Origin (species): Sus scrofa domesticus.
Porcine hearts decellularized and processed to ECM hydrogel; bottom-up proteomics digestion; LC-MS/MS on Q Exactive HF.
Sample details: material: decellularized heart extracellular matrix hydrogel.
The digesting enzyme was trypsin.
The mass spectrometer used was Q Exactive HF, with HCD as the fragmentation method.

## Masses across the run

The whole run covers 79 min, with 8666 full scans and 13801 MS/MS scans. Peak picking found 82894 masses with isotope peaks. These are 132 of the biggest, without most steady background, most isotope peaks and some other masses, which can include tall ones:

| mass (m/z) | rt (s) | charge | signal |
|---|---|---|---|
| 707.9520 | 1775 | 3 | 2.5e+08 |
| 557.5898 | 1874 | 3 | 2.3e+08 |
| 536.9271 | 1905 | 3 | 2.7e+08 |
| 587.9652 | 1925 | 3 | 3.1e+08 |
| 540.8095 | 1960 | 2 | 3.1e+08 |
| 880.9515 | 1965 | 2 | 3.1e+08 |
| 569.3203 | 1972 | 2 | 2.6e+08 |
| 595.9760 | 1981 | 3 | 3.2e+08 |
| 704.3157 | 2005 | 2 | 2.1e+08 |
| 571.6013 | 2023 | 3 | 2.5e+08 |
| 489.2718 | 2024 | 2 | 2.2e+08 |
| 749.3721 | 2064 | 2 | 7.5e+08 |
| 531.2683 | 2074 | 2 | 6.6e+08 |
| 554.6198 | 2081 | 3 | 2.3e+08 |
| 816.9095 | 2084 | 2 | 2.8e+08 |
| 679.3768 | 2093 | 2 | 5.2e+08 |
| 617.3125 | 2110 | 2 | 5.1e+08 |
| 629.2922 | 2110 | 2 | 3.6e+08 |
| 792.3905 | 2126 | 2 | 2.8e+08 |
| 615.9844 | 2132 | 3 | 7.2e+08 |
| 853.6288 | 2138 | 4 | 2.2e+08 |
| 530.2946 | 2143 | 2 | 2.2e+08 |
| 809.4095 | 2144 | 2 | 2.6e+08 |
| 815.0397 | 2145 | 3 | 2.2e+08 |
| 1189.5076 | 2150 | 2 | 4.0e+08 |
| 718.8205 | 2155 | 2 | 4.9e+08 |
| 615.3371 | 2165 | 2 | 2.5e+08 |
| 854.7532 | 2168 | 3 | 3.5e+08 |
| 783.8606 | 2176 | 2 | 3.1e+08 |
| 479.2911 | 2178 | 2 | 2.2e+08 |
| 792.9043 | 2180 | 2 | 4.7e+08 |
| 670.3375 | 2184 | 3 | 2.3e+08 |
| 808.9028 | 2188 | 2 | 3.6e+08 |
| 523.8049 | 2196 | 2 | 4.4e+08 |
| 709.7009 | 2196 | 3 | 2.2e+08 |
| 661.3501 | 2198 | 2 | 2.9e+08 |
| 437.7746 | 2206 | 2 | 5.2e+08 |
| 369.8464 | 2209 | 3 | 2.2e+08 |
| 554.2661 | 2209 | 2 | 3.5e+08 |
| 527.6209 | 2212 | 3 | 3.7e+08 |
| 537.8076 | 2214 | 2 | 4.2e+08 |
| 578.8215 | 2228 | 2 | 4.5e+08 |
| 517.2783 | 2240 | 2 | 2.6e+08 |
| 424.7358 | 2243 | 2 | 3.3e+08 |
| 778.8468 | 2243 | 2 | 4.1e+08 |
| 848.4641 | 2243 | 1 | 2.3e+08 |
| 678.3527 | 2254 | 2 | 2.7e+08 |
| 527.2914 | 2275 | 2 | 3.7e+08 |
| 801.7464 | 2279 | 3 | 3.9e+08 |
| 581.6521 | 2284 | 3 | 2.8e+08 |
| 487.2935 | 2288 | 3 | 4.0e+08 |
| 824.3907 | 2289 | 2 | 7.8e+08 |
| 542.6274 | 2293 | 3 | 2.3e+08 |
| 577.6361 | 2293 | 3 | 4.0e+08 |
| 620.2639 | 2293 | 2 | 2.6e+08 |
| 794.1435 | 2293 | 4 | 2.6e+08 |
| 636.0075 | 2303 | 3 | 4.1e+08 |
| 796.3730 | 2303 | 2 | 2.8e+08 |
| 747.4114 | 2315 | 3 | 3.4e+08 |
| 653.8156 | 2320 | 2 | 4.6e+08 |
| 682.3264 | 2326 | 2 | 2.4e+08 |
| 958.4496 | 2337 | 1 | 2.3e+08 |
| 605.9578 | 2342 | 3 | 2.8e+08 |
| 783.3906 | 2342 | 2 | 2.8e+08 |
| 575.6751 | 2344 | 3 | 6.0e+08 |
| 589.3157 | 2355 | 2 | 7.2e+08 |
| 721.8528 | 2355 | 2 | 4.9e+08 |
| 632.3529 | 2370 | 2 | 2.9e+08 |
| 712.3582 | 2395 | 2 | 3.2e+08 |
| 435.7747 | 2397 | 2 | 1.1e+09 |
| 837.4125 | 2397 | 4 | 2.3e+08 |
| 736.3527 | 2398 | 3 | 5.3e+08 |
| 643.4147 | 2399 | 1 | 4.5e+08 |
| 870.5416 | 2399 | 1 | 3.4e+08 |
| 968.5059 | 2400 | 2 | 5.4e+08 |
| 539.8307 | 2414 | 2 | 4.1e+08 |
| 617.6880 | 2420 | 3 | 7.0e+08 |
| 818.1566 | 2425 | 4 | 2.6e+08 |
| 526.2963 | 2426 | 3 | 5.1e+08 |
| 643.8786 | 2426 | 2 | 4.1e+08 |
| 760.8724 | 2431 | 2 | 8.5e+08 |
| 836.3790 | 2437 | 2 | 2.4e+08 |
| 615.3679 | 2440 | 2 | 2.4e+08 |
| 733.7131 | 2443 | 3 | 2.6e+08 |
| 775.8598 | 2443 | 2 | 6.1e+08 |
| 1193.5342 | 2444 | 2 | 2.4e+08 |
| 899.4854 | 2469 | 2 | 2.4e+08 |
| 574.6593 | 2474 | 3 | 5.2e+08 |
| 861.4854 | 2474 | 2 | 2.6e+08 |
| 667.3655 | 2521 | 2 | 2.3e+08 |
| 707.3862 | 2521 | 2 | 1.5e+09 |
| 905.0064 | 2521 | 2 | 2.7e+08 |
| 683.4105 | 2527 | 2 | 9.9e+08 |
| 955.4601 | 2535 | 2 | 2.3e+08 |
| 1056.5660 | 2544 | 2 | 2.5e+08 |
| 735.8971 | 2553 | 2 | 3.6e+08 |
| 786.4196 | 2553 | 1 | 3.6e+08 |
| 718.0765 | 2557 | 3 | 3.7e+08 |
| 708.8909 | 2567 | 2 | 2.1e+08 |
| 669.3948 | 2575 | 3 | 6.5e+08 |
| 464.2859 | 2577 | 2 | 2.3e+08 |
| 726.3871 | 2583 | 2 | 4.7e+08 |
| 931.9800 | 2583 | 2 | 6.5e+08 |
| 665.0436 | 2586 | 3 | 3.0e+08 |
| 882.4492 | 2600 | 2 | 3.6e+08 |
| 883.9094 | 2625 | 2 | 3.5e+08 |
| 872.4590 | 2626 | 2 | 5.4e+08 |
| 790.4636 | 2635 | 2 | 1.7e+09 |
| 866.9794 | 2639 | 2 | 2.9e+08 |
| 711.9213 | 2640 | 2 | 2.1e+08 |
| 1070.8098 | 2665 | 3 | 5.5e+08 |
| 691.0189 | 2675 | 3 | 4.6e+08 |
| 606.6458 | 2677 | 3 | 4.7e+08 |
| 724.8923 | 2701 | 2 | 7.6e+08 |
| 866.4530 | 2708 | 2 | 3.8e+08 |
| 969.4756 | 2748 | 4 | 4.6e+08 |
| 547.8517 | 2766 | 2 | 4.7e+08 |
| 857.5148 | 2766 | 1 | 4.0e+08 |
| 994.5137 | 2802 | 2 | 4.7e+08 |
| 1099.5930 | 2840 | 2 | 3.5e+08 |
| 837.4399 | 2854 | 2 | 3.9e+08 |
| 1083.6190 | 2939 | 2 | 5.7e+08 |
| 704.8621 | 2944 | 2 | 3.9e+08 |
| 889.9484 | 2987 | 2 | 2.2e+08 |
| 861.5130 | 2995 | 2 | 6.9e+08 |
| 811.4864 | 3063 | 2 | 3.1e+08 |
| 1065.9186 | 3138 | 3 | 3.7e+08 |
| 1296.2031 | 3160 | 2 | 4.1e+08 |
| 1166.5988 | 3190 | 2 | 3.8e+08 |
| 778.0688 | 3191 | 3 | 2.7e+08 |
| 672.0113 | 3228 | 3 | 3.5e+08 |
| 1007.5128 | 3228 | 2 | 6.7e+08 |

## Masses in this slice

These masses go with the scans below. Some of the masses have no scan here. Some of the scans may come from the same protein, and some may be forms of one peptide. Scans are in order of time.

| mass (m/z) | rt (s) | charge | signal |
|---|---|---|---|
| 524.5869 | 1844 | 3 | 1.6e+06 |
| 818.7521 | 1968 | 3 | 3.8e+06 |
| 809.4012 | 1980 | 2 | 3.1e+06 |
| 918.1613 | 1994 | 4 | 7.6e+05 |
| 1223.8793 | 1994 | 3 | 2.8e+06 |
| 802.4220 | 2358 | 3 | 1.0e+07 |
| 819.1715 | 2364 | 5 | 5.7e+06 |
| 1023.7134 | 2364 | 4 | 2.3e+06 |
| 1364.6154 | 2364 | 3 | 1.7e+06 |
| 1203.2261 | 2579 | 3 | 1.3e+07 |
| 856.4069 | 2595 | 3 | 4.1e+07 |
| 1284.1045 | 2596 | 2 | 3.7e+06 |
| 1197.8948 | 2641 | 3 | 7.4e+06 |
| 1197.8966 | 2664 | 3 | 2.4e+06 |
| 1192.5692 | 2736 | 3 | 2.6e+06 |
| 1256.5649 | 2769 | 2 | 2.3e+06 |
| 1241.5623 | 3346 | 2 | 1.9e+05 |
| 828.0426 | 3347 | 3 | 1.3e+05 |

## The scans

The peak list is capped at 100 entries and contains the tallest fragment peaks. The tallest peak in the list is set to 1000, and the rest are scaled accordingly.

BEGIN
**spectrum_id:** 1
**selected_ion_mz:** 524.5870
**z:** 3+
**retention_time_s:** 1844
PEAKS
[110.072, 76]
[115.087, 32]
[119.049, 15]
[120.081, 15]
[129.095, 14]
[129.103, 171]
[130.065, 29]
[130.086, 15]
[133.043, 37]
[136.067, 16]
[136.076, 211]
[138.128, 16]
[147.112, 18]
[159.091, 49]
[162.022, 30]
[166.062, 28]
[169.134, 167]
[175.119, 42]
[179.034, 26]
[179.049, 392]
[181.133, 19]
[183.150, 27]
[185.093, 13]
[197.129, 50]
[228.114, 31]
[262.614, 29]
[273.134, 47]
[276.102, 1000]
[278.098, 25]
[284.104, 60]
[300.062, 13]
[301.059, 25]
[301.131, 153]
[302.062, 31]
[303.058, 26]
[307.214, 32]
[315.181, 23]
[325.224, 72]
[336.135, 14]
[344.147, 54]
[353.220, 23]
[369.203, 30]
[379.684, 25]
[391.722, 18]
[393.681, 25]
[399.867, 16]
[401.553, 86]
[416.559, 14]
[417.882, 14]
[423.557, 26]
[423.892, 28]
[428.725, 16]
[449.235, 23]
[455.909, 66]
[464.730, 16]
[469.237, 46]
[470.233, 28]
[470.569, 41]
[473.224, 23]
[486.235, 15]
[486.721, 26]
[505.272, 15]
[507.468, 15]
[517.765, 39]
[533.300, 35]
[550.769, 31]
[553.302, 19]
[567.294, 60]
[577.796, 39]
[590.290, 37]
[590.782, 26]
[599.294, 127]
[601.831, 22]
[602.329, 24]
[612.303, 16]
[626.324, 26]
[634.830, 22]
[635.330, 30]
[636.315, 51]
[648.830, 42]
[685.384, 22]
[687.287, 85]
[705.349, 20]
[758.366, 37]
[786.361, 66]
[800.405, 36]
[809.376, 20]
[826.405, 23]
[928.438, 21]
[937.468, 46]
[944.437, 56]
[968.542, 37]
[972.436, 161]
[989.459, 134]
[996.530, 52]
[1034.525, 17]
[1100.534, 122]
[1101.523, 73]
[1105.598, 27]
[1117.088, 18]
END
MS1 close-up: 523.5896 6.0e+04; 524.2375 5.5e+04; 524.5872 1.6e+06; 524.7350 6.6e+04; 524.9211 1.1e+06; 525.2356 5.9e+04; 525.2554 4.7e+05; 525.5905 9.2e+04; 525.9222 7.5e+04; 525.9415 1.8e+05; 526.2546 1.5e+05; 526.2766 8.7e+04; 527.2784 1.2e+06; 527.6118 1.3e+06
Candidate peptides: {"YHDRDVWKPVPC[+57.0215]": 0.99}
Source protein: Alpha1 chain of type I collagen (COL1A1, A0A1S7J210)
Peaks accounted for: 276.102 (y2+) | 179.049 (y1+) | 136.076 (immonium Y) | 169.134 (int. PV-CO) | 972.436 (b7+) | 301.131 (b2+) | 599.294 (b9++) | 1100.534 (b8+) | 687.287 (b5+) | 110.072 (immonium H) | 325.224 (int. KPV) | 786.361 (b6+) | 944.437 (a7+) | 344.147 (b5++) | 636.315 (y10++) | 197.129 (int. PV) | 159.091 (immonium W) | 273.134 (a2+) | 648.830 (b10++) | 470.569 (y11+++ 13C) | 758.366 (a6+) | 133.043 (immonium C(cam)) | 590.290 (b9-H2O++) | 550.769 (b8++) | 470.233 (y11+++) | 590.782 (b9-NH3++) | 486.721 (b7++) | 393.681 (b6++) | 315.181 (int. WK) | 486.235 (int. DRDV)

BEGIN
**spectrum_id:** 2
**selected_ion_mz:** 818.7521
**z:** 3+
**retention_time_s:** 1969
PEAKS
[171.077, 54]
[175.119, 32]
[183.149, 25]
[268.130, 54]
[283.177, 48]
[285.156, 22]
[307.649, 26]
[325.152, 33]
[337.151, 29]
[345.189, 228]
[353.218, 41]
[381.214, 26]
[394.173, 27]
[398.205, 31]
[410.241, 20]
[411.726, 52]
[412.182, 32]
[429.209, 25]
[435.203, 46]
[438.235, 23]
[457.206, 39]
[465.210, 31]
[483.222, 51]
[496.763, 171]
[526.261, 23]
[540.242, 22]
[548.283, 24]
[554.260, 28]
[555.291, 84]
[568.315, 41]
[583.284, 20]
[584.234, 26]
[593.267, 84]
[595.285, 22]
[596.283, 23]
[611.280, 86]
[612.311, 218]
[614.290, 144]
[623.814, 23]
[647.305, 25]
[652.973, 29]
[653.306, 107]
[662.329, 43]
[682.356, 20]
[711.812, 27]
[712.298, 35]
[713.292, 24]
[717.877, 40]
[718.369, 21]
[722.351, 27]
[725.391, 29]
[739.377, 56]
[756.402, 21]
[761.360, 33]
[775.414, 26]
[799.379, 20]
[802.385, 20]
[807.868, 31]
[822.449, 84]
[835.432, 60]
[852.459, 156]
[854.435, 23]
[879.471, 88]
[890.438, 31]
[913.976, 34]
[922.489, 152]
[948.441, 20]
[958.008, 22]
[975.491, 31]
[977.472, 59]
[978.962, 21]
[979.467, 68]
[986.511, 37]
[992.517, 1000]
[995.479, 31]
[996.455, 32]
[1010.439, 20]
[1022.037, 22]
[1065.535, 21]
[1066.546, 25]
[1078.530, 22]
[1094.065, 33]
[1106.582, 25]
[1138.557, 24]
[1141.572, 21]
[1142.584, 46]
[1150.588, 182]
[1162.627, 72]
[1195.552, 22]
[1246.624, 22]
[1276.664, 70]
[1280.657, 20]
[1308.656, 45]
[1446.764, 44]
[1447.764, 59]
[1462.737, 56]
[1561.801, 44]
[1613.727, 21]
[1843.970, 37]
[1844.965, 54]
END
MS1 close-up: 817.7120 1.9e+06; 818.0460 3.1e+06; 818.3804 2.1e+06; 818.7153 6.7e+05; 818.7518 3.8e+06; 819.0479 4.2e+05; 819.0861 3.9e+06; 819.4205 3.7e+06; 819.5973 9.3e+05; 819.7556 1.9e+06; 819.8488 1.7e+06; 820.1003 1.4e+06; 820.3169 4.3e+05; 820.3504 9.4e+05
Candidate peptides: {"GPP[+15.9949]GSAGAPGKDGLNGLP[+15.9949]GPIGPP[+15.9949]GP[+15.9949]R": 0.45, "GP[+15.9949]PGSAGAPGKDGLNGLP[+15.9949]GPIGPP[+15.9949]GP[+15.9949]R": 0.15, "GPP[+15.9949]GSAGAPGKDGLNGLP[+15.9949]GPIGP[+15.9949]P[+15.9949]GPR": 0.10}
The fragments leave the site open.
Source protein: Alpha1 chain of type I collagen (COL1A1, A0A1S7J210), if the peptide is right
Peaks accounted for (best match): 992.517 (y10+) | 345.189 (y3+) | 612.311 (y6+) | 1150.588 (y25++) | 496.763 (y10++) | 922.489 (y19++) | 879.471 (y9+) | 611.280 (b8+) | 822.449 (y8+) | 555.291 (y5+) | 593.267 (b8-H2O+) | 1162.627 (y12+) | 1276.664 (y13+) | 1447.764 (y15+ 13C) | 1462.737 (b17+) | 268.130 (b3+) | 1844.965 (y19+ 13C) | 171.077 (int. P[+15.9949]G) | 411.726 (y8++) | 483.222 (b6+) | 283.177 (int. PGK) | 1446.764 (y15+) | 1561.801 (y16+) | 457.206 (int. P[+15.9949]GSAGA) | 986.511 (y21++) | 1843.970 (y19+) | 913.976 (y19-NH3++) | 1094.065 (y24++) | 325.152 (b4+) | 175.119 (y1+) | 412.182 (b5+) | 398.205 (int. PGKD) | 465.210 (b6-H2O+) | 975.491 (y10-NH3+) | 725.391 (y7+) | 394.173 (b5-H2O+) | 381.214 (int. LP[+15.9949]GP) | 438.235 (int. P[+15.9949]GPIG) | 540.242 (b7+) | 285.156 (int. GLN) | 958.008 (y20++) | 595.285 (y6-NH3+) | 1022.037 (y22++) | 1141.572 (y25-H2O++) | 583.284 (a8+)

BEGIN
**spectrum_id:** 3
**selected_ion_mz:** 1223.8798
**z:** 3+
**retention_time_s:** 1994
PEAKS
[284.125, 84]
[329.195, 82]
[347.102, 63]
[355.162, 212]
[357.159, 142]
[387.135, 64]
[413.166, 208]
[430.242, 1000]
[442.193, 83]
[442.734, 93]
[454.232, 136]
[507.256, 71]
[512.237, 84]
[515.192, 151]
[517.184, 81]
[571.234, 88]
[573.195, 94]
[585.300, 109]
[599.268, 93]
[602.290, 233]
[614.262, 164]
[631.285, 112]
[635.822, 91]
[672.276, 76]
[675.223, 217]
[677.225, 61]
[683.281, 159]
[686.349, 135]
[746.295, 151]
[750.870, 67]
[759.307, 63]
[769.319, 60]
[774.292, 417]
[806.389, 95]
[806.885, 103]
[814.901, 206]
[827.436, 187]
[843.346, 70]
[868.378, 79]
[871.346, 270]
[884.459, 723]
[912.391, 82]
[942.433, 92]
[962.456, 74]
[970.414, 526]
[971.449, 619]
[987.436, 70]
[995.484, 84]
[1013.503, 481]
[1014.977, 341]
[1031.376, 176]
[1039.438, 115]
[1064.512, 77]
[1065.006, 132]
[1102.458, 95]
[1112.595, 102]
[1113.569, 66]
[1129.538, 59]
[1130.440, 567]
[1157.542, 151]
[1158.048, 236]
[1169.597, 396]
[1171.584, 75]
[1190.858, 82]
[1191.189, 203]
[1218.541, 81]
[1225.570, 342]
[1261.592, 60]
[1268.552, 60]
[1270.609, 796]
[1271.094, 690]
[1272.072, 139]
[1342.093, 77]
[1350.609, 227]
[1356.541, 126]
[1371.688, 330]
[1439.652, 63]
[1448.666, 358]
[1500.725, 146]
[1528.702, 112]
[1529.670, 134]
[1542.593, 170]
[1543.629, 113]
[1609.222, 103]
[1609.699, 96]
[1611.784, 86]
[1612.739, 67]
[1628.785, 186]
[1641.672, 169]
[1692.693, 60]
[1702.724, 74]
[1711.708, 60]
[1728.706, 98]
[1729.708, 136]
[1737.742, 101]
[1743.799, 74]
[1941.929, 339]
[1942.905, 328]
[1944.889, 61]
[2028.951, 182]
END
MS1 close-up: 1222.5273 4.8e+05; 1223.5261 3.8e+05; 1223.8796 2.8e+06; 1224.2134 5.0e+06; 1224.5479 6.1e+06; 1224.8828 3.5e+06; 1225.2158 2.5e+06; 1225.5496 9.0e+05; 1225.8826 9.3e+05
Candidate peptides: {"VPAGEC[+57.0215]C[+57.0215]PVC[+57.0215]PEGEVSPTDQETTGVEGPKGDTGPR": 0.98}
Source protein: Alpha1 chain of type I collagen (COL1A1, A0A1S7J210)
Peaks accounted for: 430.242 (y4+) | 884.459 (y9+) | 1130.440 (b10+) | 970.414 (b9+) | 1013.503 (y10+) | 774.292 (b7+) | 1169.597 (y12+) | 1448.666 (y28++) | 1014.977 (y20++) | 1941.929 (y19+) | 1371.688 (y14+) | 871.346 (b8+) | 1158.048 (y23++ 13C) | 602.290 (y6+) | 1350.609 (y26++) | 675.223 (int. PAGEC[+57.0215]C[+57.0215]) | 355.162 (int. PAGE) | 413.166 (int. PEGE) | 814.901 (y16++) | 1191.189 (y34+++ 13C) | 827.436 (y8+) | 1628.785 (y16+) | 2028.951 (y20+) | 1542.593 (b14+) | 1641.672 (b15+) | 614.262 (b6+) | 1157.542 (y23++) | 746.295 (a7+) | 515.192 (int. PAGEC[+57.0215]) | 1500.725 (y15+) | 357.159 (int. C[+57.0215]PV) | 1729.708 (b16+ 13C) | 454.232 (b5+) | 686.349 (y14++) | 1065.006 (y21++ 13C) | 1356.541 (b12+) | 585.300 (y12++) | 806.885 (y16-NH3++ 13C) | 1728.706 (b16+) | 806.389 (y16-NH3++) | 1102.458 (a10+) | 442.734 (y9++) | 599.268 (int. PEGEVS) | 635.822 (y13++) | 571.234 (int. PTDQE) | 512.237 (int. PEGEV) | 284.125 (int. PEG) | 995.484 (y10-H2O+) | 442.193 (int. PTDQ) | 1190.858 (y34+++) | 329.195 (y3+) | 1342.093 (y26-NH3++) | 1064.512 (y21++) | 962.456 (y19-H2O++) | 507.256 (y10++) | 843.346 (a8+) | 750.870 (y15++) | 387.135 (int. C[+57.0215]PE) | 1439.652 (y28-H2O++) | 347.102 (int. GEC[+57.0215]) | 1261.592 (y25-H2O++)

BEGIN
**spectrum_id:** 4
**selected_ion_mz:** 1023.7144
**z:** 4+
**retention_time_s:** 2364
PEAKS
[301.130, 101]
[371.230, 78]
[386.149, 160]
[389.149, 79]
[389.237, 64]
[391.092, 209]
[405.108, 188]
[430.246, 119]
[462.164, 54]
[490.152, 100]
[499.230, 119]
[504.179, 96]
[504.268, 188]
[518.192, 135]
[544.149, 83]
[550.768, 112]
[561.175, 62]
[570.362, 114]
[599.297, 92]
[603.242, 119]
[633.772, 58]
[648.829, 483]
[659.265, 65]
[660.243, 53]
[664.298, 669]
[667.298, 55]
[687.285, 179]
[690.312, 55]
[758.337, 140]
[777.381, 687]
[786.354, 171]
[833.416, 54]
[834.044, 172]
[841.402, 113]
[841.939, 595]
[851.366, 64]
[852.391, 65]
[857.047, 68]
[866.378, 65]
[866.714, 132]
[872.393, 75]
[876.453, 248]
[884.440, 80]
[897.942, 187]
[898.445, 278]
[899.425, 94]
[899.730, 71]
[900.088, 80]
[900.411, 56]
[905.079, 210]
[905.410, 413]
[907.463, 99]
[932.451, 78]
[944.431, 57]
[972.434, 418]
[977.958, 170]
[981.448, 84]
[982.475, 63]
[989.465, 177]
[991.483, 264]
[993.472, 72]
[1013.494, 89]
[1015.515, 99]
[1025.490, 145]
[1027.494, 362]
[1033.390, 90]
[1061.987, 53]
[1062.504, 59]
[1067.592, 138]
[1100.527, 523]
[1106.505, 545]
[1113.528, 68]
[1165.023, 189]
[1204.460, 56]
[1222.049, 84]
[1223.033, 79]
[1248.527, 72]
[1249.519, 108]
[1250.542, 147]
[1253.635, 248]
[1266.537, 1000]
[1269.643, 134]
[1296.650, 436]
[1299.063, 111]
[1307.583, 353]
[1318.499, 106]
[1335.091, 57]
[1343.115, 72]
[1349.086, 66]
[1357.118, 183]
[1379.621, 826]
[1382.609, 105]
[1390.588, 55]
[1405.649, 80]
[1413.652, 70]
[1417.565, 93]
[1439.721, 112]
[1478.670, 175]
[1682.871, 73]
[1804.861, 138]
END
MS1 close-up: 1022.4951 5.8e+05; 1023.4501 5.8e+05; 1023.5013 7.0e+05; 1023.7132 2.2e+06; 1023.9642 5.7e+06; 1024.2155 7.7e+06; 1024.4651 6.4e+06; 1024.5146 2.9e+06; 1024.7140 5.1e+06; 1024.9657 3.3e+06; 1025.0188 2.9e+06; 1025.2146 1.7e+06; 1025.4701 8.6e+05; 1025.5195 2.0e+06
Relative to scan 1, this peptide measures about 2520.09 Da heavier. Shared peaks include that scan's b2+, b5+, b6+, b7+, b8+, b8++, b9++ and b10++.
Candidate peptides: {"YHDRDVWKPVPC[+57.0215]QIC[+57.0215]VC[+57.0215]DNGNVLC[+57.0215]DDVIC[+57.0215]DEIK": 0.99}
Source protein: Alpha1 chain of type I collagen (COL1A1, A0A1S7J210)
Peaks accounted for: 1266.537 (y10+) | 1379.621 (y11+) | 777.381 (y6+) | 664.298 (y5+) | 1106.505 (y9+) | 1100.527 (b8+) | 648.829 (b10++) | 1296.650 (b10+) | 972.434 (b7+) | 905.410 (b22+++ 13C) | 1027.494 (b16++) | 1307.583 (b21++) | 898.445 (b14++ 13C) | 991.483 (y8+) | 876.453 (y7+) | 905.079 (b22+++) | 391.092 (int. C[+57.0215]DD) | 1165.023 (b18++) | 504.268 (y4+) | 405.108 (int. C[+57.0215]DE) | 897.942 (b14++) | 1357.118 (b22++) | 687.285 (b5+) | 834.044 (b20+++) | 786.354 (b6+) | 977.958 (b15++) | 386.149 (int. PC[+57.0215]Q) | 1250.542 (b20++) | 758.337 (int. PC[+57.0215]QIC[+57.0215]V) | 518.192 (int. IC[+57.0215]DE) | 841.402 (b13++) | 550.768 (b8++) | 1299.063 (b21-NH3++) | 1249.519 (y10-NH3+) | 301.130 (b2+) | 504.179 (int. LC[+57.0215]DD) | 599.297 (b9++) | 1222.049 (b19++) | 389.149 (int. LC[+57.0215]D) | 371.230 (y3-H2O+) | 1248.527 (y10-H2O+) | 1413.652 (b23++) | 659.265 (int. PC[+57.0215]QIC[+57.0215]) | 389.237 (y3+) | 633.772 (y10++) | 690.312 (y11++)

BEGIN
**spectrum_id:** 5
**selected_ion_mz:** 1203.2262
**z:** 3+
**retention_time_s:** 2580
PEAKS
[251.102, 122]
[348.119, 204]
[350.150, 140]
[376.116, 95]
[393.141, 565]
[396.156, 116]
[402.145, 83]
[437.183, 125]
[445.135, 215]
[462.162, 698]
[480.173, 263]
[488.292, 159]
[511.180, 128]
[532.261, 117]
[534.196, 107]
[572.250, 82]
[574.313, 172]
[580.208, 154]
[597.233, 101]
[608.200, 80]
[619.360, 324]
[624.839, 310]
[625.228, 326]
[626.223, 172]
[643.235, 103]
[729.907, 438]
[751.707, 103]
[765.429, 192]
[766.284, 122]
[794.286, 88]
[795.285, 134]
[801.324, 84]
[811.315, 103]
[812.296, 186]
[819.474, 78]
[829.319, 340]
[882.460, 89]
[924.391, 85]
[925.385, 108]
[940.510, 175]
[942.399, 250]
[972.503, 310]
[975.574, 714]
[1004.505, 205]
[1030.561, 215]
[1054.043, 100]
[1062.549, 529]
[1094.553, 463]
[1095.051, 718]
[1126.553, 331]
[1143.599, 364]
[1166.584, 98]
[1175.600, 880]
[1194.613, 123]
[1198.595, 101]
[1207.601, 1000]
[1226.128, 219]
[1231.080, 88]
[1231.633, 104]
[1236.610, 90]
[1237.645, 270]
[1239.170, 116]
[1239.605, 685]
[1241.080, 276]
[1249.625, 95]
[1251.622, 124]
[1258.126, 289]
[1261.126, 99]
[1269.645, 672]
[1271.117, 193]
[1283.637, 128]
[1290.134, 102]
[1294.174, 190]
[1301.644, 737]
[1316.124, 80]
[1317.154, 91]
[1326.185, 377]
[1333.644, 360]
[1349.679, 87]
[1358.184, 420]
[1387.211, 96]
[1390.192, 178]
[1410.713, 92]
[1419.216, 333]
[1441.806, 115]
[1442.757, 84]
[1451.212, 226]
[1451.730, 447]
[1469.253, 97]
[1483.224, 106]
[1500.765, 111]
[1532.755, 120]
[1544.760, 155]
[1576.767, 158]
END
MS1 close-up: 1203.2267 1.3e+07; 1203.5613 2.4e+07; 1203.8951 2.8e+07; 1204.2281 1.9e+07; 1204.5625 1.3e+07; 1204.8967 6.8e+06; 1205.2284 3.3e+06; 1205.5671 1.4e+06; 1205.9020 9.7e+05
Candidate peptides: {"NDYSYWLSTPEPM[+15.9949]PM[+15.9949]SM[+15.9949]APITGDSIRPFISR": 0.25, "NDYSYWLSTPEPM[+15.9949]P[+15.9949]MSM[+15.9949]APITGDSIRPFISR": 0.15, "NDYSYWLSTPEP[+15.9949]MPM[+15.9949]SM[+15.9949]APITGDSIRPFISR": 0.15, "NDYSYWLSTPEP[+15.9949]MP[+15.9949]MSM[+15.9949]APITGDSIRPFISR": 0.10}
The fragments leave the site open.
Source protein: Collagen type IV alpha 1 chain (COL4A1, A0A8D1P524), if the peptide is right
Peaks accounted for (best match): 1207.601 (y22-CH4SO++) | 1301.644 (y24-CH4SO++) | 1095.051 (y20-CH4SO++ 13C) | 975.574 (y8+) | 462.162 (b4-H2O+) | 1239.605 (y22++) | 393.141 (b3+) | 1094.553 (y20-CH4SO++) | 729.907 (y13++) | 1358.184 (y25-CH4SO++) | 1333.644 (y24++) | 829.319 (b6+) | 1126.553 (y20++) | 625.228 (b5-H2O+) | 619.360 (y5+) | 972.503 (y18-CH4SO++) | 624.839 (y11++) | 1258.126 (y23-CH4SO++) | 480.173 (b4+) | 942.399 (b7+) | 1004.505 (y18++) | 765.429 (y14++) | 812.296 (b6-NH3+) | 1390.192 (y25++) | 574.313 (y10++) | 488.292 (y8++) | 437.183 (int. SYW) | 1441.806 (y13-NH3+) | 925.385 (b7-NH3+) | 1483.224 (y26++) | 1231.633 (y11-NH3+) | 811.315 (b6-H2O+) | 643.235 (b5+) | 1290.134 (y23++) | 376.116 (b3-NH3+) | 882.460 (y16++) | 1231.080 (y22-NH3++) | 924.391 (b7-H2O+) | 801.324 (a6+)

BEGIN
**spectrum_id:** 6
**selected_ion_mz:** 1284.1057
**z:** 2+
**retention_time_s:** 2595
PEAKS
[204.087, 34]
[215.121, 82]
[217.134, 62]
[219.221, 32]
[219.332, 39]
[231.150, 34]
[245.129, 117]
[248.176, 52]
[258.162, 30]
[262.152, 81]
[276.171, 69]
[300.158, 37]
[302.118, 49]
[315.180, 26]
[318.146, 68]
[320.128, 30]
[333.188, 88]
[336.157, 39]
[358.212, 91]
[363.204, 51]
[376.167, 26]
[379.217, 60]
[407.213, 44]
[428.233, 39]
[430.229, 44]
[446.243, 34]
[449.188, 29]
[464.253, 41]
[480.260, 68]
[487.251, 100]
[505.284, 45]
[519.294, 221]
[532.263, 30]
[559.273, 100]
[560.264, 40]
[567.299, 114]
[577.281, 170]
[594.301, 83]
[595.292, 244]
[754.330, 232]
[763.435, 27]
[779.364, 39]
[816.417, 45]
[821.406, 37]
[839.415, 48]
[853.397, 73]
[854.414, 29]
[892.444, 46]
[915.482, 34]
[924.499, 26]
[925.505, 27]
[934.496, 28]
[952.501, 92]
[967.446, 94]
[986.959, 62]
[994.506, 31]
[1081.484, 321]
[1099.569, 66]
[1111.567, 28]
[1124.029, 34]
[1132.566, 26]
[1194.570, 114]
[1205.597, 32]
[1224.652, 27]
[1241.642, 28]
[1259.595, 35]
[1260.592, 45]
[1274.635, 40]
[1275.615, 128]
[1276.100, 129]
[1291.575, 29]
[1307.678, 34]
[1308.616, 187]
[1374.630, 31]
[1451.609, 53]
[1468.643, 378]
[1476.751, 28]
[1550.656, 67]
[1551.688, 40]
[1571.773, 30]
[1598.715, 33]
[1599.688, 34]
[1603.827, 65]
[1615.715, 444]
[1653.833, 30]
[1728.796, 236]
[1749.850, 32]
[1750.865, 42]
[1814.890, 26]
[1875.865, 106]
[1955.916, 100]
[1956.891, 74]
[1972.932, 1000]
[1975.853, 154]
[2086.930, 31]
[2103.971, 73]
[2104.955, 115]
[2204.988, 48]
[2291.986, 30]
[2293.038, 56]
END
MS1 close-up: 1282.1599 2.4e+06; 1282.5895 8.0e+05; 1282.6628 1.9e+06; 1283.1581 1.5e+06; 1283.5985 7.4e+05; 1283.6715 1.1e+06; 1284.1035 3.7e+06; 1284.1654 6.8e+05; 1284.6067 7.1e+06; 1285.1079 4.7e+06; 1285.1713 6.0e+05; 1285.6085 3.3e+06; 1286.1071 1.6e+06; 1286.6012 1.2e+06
Candidate peptides: {"KFSTMPFLFC[+57.0215]NINNVC[+57.0215]NFASR": 0.99}
Source protein: Collagen type IV alpha 1 chain (COL4A1, A0A8D1P524)
Peaks accounted for: 1972.932 (y16+) | 1615.715 (y13+) | 1468.643 (y12+) | 1081.484 (y9+) | 595.292 (b5+) | 1728.796 (y14+) | 754.330 (y6+) | 1308.616 (y11+) | 577.281 (b5-H2O+) | 245.129 (y2-NH3+) | 567.299 (a5+) | 1194.570 (y10+) | 1875.865 (y15+) | 1955.916 (b16-H2O+) | 967.446 (y8+) | 952.501 (b8+) | 358.212 (int. PFL) | 333.188 (y3+) | 594.301 (y5+) | 262.152 (y2+) | 1956.891 (b16-NH3+) | 2103.971 (y17+) | 853.397 (y7+) | 276.171 (b2+) | 318.146 (int. FST-H2O) | 480.260 (y4+) | 1099.569 (b9+) | 986.959 (y16++) | 1451.609 (y12-NH3+) | 248.176 (a2+) | 363.204 (b3+) | 302.118 (int. STM-H2O) | 839.415 (b7+) | 2204.988 (y18+) | 1260.592 (b10+ 13C) | 505.284 (int. PFLF) | 464.253 (b4+) | 336.157 (int. FST) | 821.406 (b7-H2O+) | 1259.595 (b10+) | 446.243 (b4-H2O+) | 2086.930 (y17-NH3+) | 320.128 (int. STM) | 258.162 (b2-H2O+) | 1291.575 (y11-NH3+) | 934.496 (b8-H2O+) | 925.505 (a8+ 13C) | 376.167 (int. MPF) | 315.180 (y3-H2O+) | 924.499 (a8+)

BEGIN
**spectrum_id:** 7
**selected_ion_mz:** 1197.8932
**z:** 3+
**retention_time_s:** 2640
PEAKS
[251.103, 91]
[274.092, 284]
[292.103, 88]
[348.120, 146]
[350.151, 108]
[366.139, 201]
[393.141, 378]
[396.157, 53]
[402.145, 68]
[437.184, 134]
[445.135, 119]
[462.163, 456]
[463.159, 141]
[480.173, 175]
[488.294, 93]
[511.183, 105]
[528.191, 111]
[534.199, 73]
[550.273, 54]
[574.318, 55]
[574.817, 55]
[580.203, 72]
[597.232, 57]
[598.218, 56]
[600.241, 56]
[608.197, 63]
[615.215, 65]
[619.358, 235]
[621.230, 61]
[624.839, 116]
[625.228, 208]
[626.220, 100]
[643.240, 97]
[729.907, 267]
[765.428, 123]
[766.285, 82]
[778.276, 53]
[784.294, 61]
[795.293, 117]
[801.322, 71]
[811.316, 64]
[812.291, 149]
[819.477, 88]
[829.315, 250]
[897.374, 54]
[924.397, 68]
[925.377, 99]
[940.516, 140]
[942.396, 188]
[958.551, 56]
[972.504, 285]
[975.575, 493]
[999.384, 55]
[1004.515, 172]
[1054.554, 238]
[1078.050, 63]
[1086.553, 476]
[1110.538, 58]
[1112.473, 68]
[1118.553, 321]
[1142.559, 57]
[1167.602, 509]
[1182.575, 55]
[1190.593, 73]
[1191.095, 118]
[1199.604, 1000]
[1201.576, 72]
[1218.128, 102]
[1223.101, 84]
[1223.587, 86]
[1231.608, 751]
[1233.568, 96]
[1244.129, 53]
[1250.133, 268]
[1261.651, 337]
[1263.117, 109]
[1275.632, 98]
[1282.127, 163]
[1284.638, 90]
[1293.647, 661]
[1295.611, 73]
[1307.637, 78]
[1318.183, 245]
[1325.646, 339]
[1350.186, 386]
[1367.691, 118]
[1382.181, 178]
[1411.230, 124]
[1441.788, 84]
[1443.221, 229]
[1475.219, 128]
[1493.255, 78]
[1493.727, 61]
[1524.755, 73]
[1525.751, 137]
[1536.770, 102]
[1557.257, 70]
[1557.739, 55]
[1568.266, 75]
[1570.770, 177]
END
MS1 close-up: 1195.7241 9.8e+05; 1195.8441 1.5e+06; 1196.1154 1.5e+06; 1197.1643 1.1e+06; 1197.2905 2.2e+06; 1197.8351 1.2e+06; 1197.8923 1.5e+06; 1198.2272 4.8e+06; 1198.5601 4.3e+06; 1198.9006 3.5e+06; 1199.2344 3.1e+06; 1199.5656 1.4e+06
Candidate peptides: {"NDYSYWLSTPEPMPM[+15.9949]SM[+15.9949]APITGDSIRPFISR": 0.80, "NDYSYWLSTPEPM[+15.9949]PM[+15.9949]SMAPITGDSIRPFISR": 0.10, "NDYSYWLSTPEPM[+15.9949]PMSM[+15.9949]APITGDSIRPFISR": 0.05}
The fragments leave the site open.
Source protein: Collagen type IV alpha 1 chain (COL4A1, A0A8D1P524)
Peaks accounted for (best match): 1199.604 (y22-CH4SO++) | 1231.608 (y22++) | 1293.647 (y24-CH4SO++) | 975.575 (y8+) | 1086.553 (y20-CH4SO++) | 462.163 (b4-H2O+) | 1350.186 (y25-CH4SO++) | 393.141 (b3+) | 1325.646 (y24++) | 1118.553 (y20++) | 972.504 (y18-CH4SO++) | 1250.133 (y23-CH4SO++) | 729.907 (y13++) | 829.315 (b6+) | 619.358 (y5+) | 1443.221 (y26-CH4SO++) | 625.228 (b5-H2O+) | 942.396 (b7+) | 1382.181 (y25++) | 480.173 (b4+) | 1004.515 (y18++) | 1282.127 (y23++) | 812.291 (b6-NH3+) | 437.184 (int. SYW) | 1475.219 (y26++) | 765.428 (y14++) | 624.839 (y11++) | 626.220 (b5-NH3+) | 925.377 (b7-NH3+) | 643.240 (b5+) | 488.294 (y8++) | 1223.101 (y22-NH3++) | 1441.788 (y13-NH3+) | 801.322 (a6+) | 1112.473 (b9-H2O+) | 924.397 (b7-H2O+) | 811.316 (b6-H2O+) | 958.551 (y8-NH3+) | 574.817 (y10++ 13C) | 574.318 (y10++)

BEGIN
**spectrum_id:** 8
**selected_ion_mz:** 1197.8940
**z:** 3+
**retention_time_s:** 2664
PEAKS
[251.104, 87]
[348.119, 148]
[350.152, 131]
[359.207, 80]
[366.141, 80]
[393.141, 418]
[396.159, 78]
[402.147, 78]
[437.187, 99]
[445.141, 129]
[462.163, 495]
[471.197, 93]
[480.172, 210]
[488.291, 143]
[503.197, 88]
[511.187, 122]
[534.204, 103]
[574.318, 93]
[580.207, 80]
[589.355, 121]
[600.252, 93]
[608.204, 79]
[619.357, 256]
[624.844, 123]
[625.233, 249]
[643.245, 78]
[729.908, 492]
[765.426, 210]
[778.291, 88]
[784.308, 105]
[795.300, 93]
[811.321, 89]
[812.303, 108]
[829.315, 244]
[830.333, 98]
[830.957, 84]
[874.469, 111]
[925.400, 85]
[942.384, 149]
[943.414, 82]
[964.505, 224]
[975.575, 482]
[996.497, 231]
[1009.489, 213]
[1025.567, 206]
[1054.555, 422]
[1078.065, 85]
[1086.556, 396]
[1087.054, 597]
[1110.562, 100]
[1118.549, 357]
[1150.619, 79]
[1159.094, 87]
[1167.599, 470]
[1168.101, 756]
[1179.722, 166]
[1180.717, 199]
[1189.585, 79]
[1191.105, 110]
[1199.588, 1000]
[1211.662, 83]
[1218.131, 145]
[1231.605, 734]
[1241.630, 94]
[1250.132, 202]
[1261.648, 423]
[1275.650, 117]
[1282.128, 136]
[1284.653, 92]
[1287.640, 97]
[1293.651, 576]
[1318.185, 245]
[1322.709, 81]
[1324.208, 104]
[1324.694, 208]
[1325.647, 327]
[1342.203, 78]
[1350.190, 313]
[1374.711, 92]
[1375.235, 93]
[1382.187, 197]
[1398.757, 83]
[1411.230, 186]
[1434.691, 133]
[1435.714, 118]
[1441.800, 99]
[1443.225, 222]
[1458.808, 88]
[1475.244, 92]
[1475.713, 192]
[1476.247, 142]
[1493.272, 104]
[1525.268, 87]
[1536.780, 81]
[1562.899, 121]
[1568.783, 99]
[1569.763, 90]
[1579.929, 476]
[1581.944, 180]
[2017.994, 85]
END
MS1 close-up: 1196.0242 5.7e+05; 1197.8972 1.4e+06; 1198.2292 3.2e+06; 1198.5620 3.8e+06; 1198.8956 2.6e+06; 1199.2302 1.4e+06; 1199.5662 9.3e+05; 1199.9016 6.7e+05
Candidate peptides: {"NDYSYWLSTPEPM[+15.9949]PM[+15.9949]SMAPITGDSIRPFISR": 0.90, "NDYSYWLSTPEPM[+15.9949]PMSM[+15.9949]APITGDSIRPFISR": 0.10}
The fragments leave the site open.
Source protein: Collagen type IV alpha 1 chain (COL4A1, A0A8D1P524)
Peaks accounted for (best match): 1231.605 (y22++) | 1087.054 (y20-CH4SO++ 13C) | 462.163 (b4-H2O+) | 729.908 (y13++) | 975.575 (y8+) | 393.141 (b3+) | 1086.556 (y20-CH4SO++) | 1118.549 (y20++) | 1325.647 (y24++) | 1350.190 (y25-CH4SO++) | 619.357 (y5+) | 625.233 (b5-H2O+) | 829.315 (b6+) | 996.497 (y18++) | 964.505 (y18-CH4SO++) | 1443.225 (y26-CH4SO++) | 765.426 (y14++) | 480.172 (b4+) | 1250.132 (y23-CH4SO++) | 1382.187 (y25++) | 942.384 (b7+) | 488.291 (y8++) | 1282.128 (y23++) | 624.844 (y11++) | 874.469 (y16++) | 812.303 (b6-NH3+) | 534.204 (int. PM[+15.9949]SMA) | 1441.800 (y13-NH3+) | 574.318 (y10++) | 1475.244 (y26++) | 811.321 (b6-H2O+) | 1458.808 (y13+) | 830.957 (y15++) | 643.245 (b5+)

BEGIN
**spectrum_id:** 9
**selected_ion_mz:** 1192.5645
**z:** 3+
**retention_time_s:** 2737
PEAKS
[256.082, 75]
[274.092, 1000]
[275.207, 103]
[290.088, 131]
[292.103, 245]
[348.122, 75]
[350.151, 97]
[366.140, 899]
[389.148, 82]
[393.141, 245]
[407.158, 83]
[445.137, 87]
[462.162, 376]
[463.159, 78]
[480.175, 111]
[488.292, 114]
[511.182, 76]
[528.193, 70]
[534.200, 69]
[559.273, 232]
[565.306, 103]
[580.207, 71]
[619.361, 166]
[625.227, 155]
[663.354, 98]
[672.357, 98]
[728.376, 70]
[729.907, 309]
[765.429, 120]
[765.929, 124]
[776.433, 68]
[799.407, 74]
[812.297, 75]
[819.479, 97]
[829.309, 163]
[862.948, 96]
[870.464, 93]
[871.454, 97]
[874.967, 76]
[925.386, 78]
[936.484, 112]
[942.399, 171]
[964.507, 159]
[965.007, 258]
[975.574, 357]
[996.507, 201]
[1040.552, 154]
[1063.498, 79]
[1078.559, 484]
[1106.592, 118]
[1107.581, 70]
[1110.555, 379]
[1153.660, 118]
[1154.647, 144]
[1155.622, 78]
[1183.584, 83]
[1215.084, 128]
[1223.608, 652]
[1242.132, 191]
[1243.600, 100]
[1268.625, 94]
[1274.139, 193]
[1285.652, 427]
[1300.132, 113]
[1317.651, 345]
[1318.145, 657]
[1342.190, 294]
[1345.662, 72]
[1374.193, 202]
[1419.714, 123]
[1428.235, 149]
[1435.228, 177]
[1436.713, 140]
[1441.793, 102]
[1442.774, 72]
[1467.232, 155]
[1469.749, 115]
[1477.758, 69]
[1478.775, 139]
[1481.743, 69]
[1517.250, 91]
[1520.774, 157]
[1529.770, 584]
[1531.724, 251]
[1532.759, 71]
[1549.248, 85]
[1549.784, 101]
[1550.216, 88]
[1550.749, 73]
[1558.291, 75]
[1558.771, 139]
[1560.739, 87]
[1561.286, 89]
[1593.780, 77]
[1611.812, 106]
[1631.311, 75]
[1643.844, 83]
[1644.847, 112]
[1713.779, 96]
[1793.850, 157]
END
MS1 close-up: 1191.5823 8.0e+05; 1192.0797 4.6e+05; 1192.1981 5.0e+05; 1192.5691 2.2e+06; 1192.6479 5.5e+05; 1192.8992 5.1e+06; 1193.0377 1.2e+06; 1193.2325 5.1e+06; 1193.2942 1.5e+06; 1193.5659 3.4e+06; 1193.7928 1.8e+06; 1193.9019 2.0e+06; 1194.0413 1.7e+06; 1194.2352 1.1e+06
Compared with scan 8, this peptide measures about 15.99 Da lighter. Shared peaks include that scan's b6+, b7+, y5+, y8+, y8++, y13++, y14++ and y18++. Shifted by that mass, divided by the ion's charge: scan 8's y20++ to 1110.555, y22++ to 1223.608, y23++ to 1274.139, y24++ to 1317.651, y25++ to 1374.193.
Candidate peptides: {"NDYSYWLSTPEPMPM[+15.9949]SMAPITGDSIRPFISR": 0.60, "NDYSYWLSTPEPMPMSM[+15.9949]APITGDSIRPFISR": 0.30}
The fragments leave the site open.
Source protein: Collagen type IV alpha 1 chain (COL4A1, A0A8D1P524)
Peaks accounted for (best match): 1318.145 (y24++ 13C) | 1223.608 (y22++) | 1078.559 (y20-CH4SO++) | 1285.652 (y24-CH4SO++) | 1110.555 (y20++) | 462.162 (b4-H2O+) | 975.574 (y8+) | 1317.651 (y24++) | 729.907 (y13++) | 1342.190 (y25-CH4SO++) | 965.007 (y18-CH4SO++ 13C) | 393.141 (b3+) | 1374.193 (y25++) | 996.507 (y18++) | 1274.139 (y23++) | 1242.132 (y23-CH4SO++) | 1435.228 (y26-CH4SO++) | 942.399 (b7+) | 619.361 (y5+) | 829.309 (b6+) | 964.507 (y18-CH4SO++) | 625.227 (b5-H2O+) | 1467.232 (y26++) | 1215.084 (y22-NH3++) | 765.929 (y14++ 13C) | 765.429 (y14++) | 488.292 (y8++) | 1644.847 (y15-NH3+ 13C) | 480.175 (b4+) | 565.306 (y10-H2O++) | 1441.793 (y13-NH3+) | 1643.844 (y15-NH3+) | 925.386 (b7-NH3+) | 812.297 (b6-NH3+)

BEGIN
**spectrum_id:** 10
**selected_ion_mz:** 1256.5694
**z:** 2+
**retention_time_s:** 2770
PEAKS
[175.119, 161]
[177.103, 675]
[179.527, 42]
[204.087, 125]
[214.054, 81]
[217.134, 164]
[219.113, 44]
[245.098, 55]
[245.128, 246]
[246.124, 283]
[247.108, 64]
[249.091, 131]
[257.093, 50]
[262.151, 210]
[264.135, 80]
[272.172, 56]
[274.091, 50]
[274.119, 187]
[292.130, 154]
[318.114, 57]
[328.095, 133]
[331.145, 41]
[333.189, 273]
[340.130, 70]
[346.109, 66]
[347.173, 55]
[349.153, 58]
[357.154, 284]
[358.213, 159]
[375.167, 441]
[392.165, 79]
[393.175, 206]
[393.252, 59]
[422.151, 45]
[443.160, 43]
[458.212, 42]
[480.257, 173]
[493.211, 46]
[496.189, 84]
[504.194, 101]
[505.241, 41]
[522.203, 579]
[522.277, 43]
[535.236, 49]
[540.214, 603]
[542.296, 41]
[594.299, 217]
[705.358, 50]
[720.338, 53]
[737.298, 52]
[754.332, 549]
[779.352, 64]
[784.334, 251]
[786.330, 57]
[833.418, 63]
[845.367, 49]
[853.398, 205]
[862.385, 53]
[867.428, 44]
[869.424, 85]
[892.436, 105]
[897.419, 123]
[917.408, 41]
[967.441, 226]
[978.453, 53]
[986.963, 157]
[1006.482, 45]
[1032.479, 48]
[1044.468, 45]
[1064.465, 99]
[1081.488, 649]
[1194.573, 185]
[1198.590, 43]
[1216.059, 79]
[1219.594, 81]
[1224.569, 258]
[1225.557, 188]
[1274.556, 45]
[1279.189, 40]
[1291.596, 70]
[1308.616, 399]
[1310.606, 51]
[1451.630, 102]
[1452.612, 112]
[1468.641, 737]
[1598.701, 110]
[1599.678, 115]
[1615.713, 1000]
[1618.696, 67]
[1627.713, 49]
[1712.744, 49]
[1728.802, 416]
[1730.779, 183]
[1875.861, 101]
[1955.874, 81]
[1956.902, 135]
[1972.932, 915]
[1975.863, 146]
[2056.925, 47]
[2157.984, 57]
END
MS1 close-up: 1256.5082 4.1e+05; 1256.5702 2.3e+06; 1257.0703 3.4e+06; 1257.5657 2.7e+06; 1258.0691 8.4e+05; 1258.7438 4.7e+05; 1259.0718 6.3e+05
Relative to scan 6, the neutral mass is about 55.07 Da lighter. Shared peaks include that scan's y10+, y11+, y12+, y13+, y14+, y15+, y16+ and y16++. Moved by the same mass: that scan's b5+ to 540.214 (b4+ here), b7+ to 784.334 (b6+ here), b8+ to 897.419 (b7+ here).
Candidate peptides: {"[+57.0215]-FSTM[+15.9949]PFLFC[+57.0215]NINNVC[+57.0215]NFASR": 0.75}
Source protein: Collagen type IV alpha 1 chain (COL4A1, A0A8D1P524), if the peptide is right
Peaks accounted for: 1615.713 (y13+) | 1972.932 (y16+) | 1468.641 (y12+) | 177.103 (a1+) | 1081.488 (y9+) | 540.214 (b4+) | 522.203 (b4-H2O+) | 754.332 (y6+) | 375.167 (b3-H2O+) | 1728.802 (y14+) | 1308.616 (y11+) | 333.189 (y3+) | 1224.569 (parent-CH4SO++) | 784.334 (b6+) | 245.128 (y2-NH3+) | 967.441 (y8+) | 594.299 (y5+) | 262.151 (y2+) | 393.175 (b3+) | 853.398 (y7+) | 274.119 (b2-H2O+) | 1194.573 (y10+) | 480.257 (y4+) | 175.119 (y1+) | 358.213 (int. PFL) | 986.963 (y16++) | 292.130 (b2+) | 249.091 (int. TM[+15.9949]) | 897.419 (b7+) | 1598.701 (y13-NH3+) | 1451.630 (y12-NH3+) | 1875.861 (y15+) | 1064.465 (y9-NH3+) | 869.424 (a7+) | 1955.874 (y16-NH3+) | 264.135 (a2+) | 392.165 (int. M[+15.9949]PF) | 1291.596 (y11-NH3+) | 779.352 (int. PFLFC[+57.0215]N) | 833.418 (b7-CH4SO+) | 245.098 (int. M[+15.9949]P) | 720.338 (b6-CH4SO+) | 978.453 (y16-NH3++) | 737.298 (y6-NH3+) | 535.236 (int. LFC[+57.0215]N) | 493.211 (int. TM[+15.9949]PF) | 422.151 (int. FC[+57.0215]N) | 219.113 (int. FA)

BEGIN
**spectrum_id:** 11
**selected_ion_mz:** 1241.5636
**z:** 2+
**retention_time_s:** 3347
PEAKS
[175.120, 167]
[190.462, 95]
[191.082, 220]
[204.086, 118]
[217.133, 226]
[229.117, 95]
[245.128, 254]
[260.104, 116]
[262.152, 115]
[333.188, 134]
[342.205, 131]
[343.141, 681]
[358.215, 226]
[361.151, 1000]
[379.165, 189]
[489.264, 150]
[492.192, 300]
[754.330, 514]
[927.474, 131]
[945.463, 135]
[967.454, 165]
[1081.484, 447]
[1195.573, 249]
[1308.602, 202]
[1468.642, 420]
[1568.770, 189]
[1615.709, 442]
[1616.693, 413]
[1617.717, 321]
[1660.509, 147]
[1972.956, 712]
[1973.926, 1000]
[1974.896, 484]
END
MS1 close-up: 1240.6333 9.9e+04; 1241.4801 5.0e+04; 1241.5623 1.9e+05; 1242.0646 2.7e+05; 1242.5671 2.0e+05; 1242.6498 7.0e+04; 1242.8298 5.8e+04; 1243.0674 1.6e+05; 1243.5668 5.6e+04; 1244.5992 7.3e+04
Compared with scan 6, this peptide measures about 85.08 Da lighter. Shared peaks include that scan's y2+, y3+, y8+, y9+, y11+, y12+ and y13+. Moved by the same mass: that scan's b2+ to 191.082 (b1+ here), b4+ to 379.165 (b3+ here), b7+ to 754.330 (b6+ here).
Candidate peptides: {"[+43.0058]-FSTMPFLFC[+57.0215]NINNVC[+57.0215]NFASR": 0.90}
Source protein: Collagen type IV alpha 1 chain (COL4A1, A0A8D1P524)
Peaks accounted for: 361.151 (b3-H2O+) | 754.330 (b6+) | 1081.484 (y9+) | 1615.709 (y13+) | 1468.642 (y12+) | 492.192 (b4-H2O+) | 245.128 (y2-NH3+) | 358.215 (int. PFL) | 191.082 (b1+) | 1308.602 (y11+) | 379.165 (b3+) | 175.120 (y1+) | 967.454 (y8+) | 333.188 (y3+) | 260.104 (b2-H2O+) | 262.152 (y2+)

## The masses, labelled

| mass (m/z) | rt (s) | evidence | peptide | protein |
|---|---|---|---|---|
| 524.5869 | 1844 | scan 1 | YHDRDVWKPVPC[+57.0215] | COL1A1 |
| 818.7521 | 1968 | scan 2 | GPP[+15.9949]GSAGAPGKDGLNGLP[+15.9949]GPIGPP[+15.9949]GP[+15.9949]R (only a guess) | COL1A1, if the peptide is right |
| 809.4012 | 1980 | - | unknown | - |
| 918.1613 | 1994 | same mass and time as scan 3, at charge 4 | VPAGEC[+57.0215]C[+57.0215]PVC[+57.0215]PEGEVSPTDQETTGVEGPKGDTGPR | COL1A1 |
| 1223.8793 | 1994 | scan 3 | VPAGEC[+57.0215]C[+57.0215]PVC[+57.0215]PEGEVSPTDQETTGVEGPKGDTGPR | COL1A1 |
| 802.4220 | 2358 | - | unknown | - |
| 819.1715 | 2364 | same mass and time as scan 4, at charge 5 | YHDRDVWKPVPC[+57.0215]QIC[+57.0215]VC[+57.0215]DNGNVLC[+57.0215]DDVIC[+57.0215]DEIK | COL1A1 |
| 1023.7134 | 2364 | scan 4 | YHDRDVWKPVPC[+57.0215]QIC[+57.0215]VC[+57.0215]DNGNVLC[+57.0215]DDVIC[+57.0215]DEIK | COL1A1 |
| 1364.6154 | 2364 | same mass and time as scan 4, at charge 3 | YHDRDVWKPVPC[+57.0215]QIC[+57.0215]VC[+57.0215]DNGNVLC[+57.0215]DDVIC[+57.0215]DEIK | COL1A1 |
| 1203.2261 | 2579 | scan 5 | NDYSYWLSTPEPM[+15.9949]PM[+15.9949]SM[+15.9949]APITGDSIRPFISR (only a guess) | COL4A1, if the peptide is right |
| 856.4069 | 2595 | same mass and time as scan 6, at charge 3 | KFSTMPFLFC[+57.0215]NINNVC[+57.0215]NFASR | COL4A1 |
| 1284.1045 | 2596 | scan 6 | KFSTMPFLFC[+57.0215]NINNVC[+57.0215]NFASR | COL4A1 |
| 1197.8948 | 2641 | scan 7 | NDYSYWLSTPEPMPM[+15.9949]SM[+15.9949]APITGDSIRPFISR (site uncertain) | COL4A1 |
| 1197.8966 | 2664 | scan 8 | NDYSYWLSTPEPM[+15.9949]PM[+15.9949]SMAPITGDSIRPFISR (site uncertain) | COL4A1 |
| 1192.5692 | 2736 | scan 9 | NDYSYWLSTPEPMPM[+15.9949]SMAPITGDSIRPFISR (site uncertain) | COL4A1 |
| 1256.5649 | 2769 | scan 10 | [+57.0215]-FSTM[+15.9949]PFLFC[+57.0215]NINNVC[+57.0215]NFASR (uncertain) | COL4A1, if the peptide is right |
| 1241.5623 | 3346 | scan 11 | [+43.0058]-FSTMPFLFC[+57.0215]NINNVC[+57.0215]NFASR | COL4A1 |
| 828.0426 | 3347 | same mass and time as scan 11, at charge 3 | [+43.0058]-FSTMPFLFC[+57.0215]NINNVC[+57.0215]NFASR | COL4A1 |

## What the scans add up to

- Scans 1, 3 and 4: 3 peptides of Alpha1 chain of type I collagen (COL1A1, A0A1S7J210). These scans cover residues 50-82 and 89-123 of its 1466 residues. Scan 2 may belong here too.
- Scans 6, 7, 8, 9 and 11: 3 peptides of Collagen type IV alpha 1 chain (COL4A1, A0A8D1P524). These scans cover residues 1496-1547 of its 1669 residues. Scans 5 and 10 may belong here too.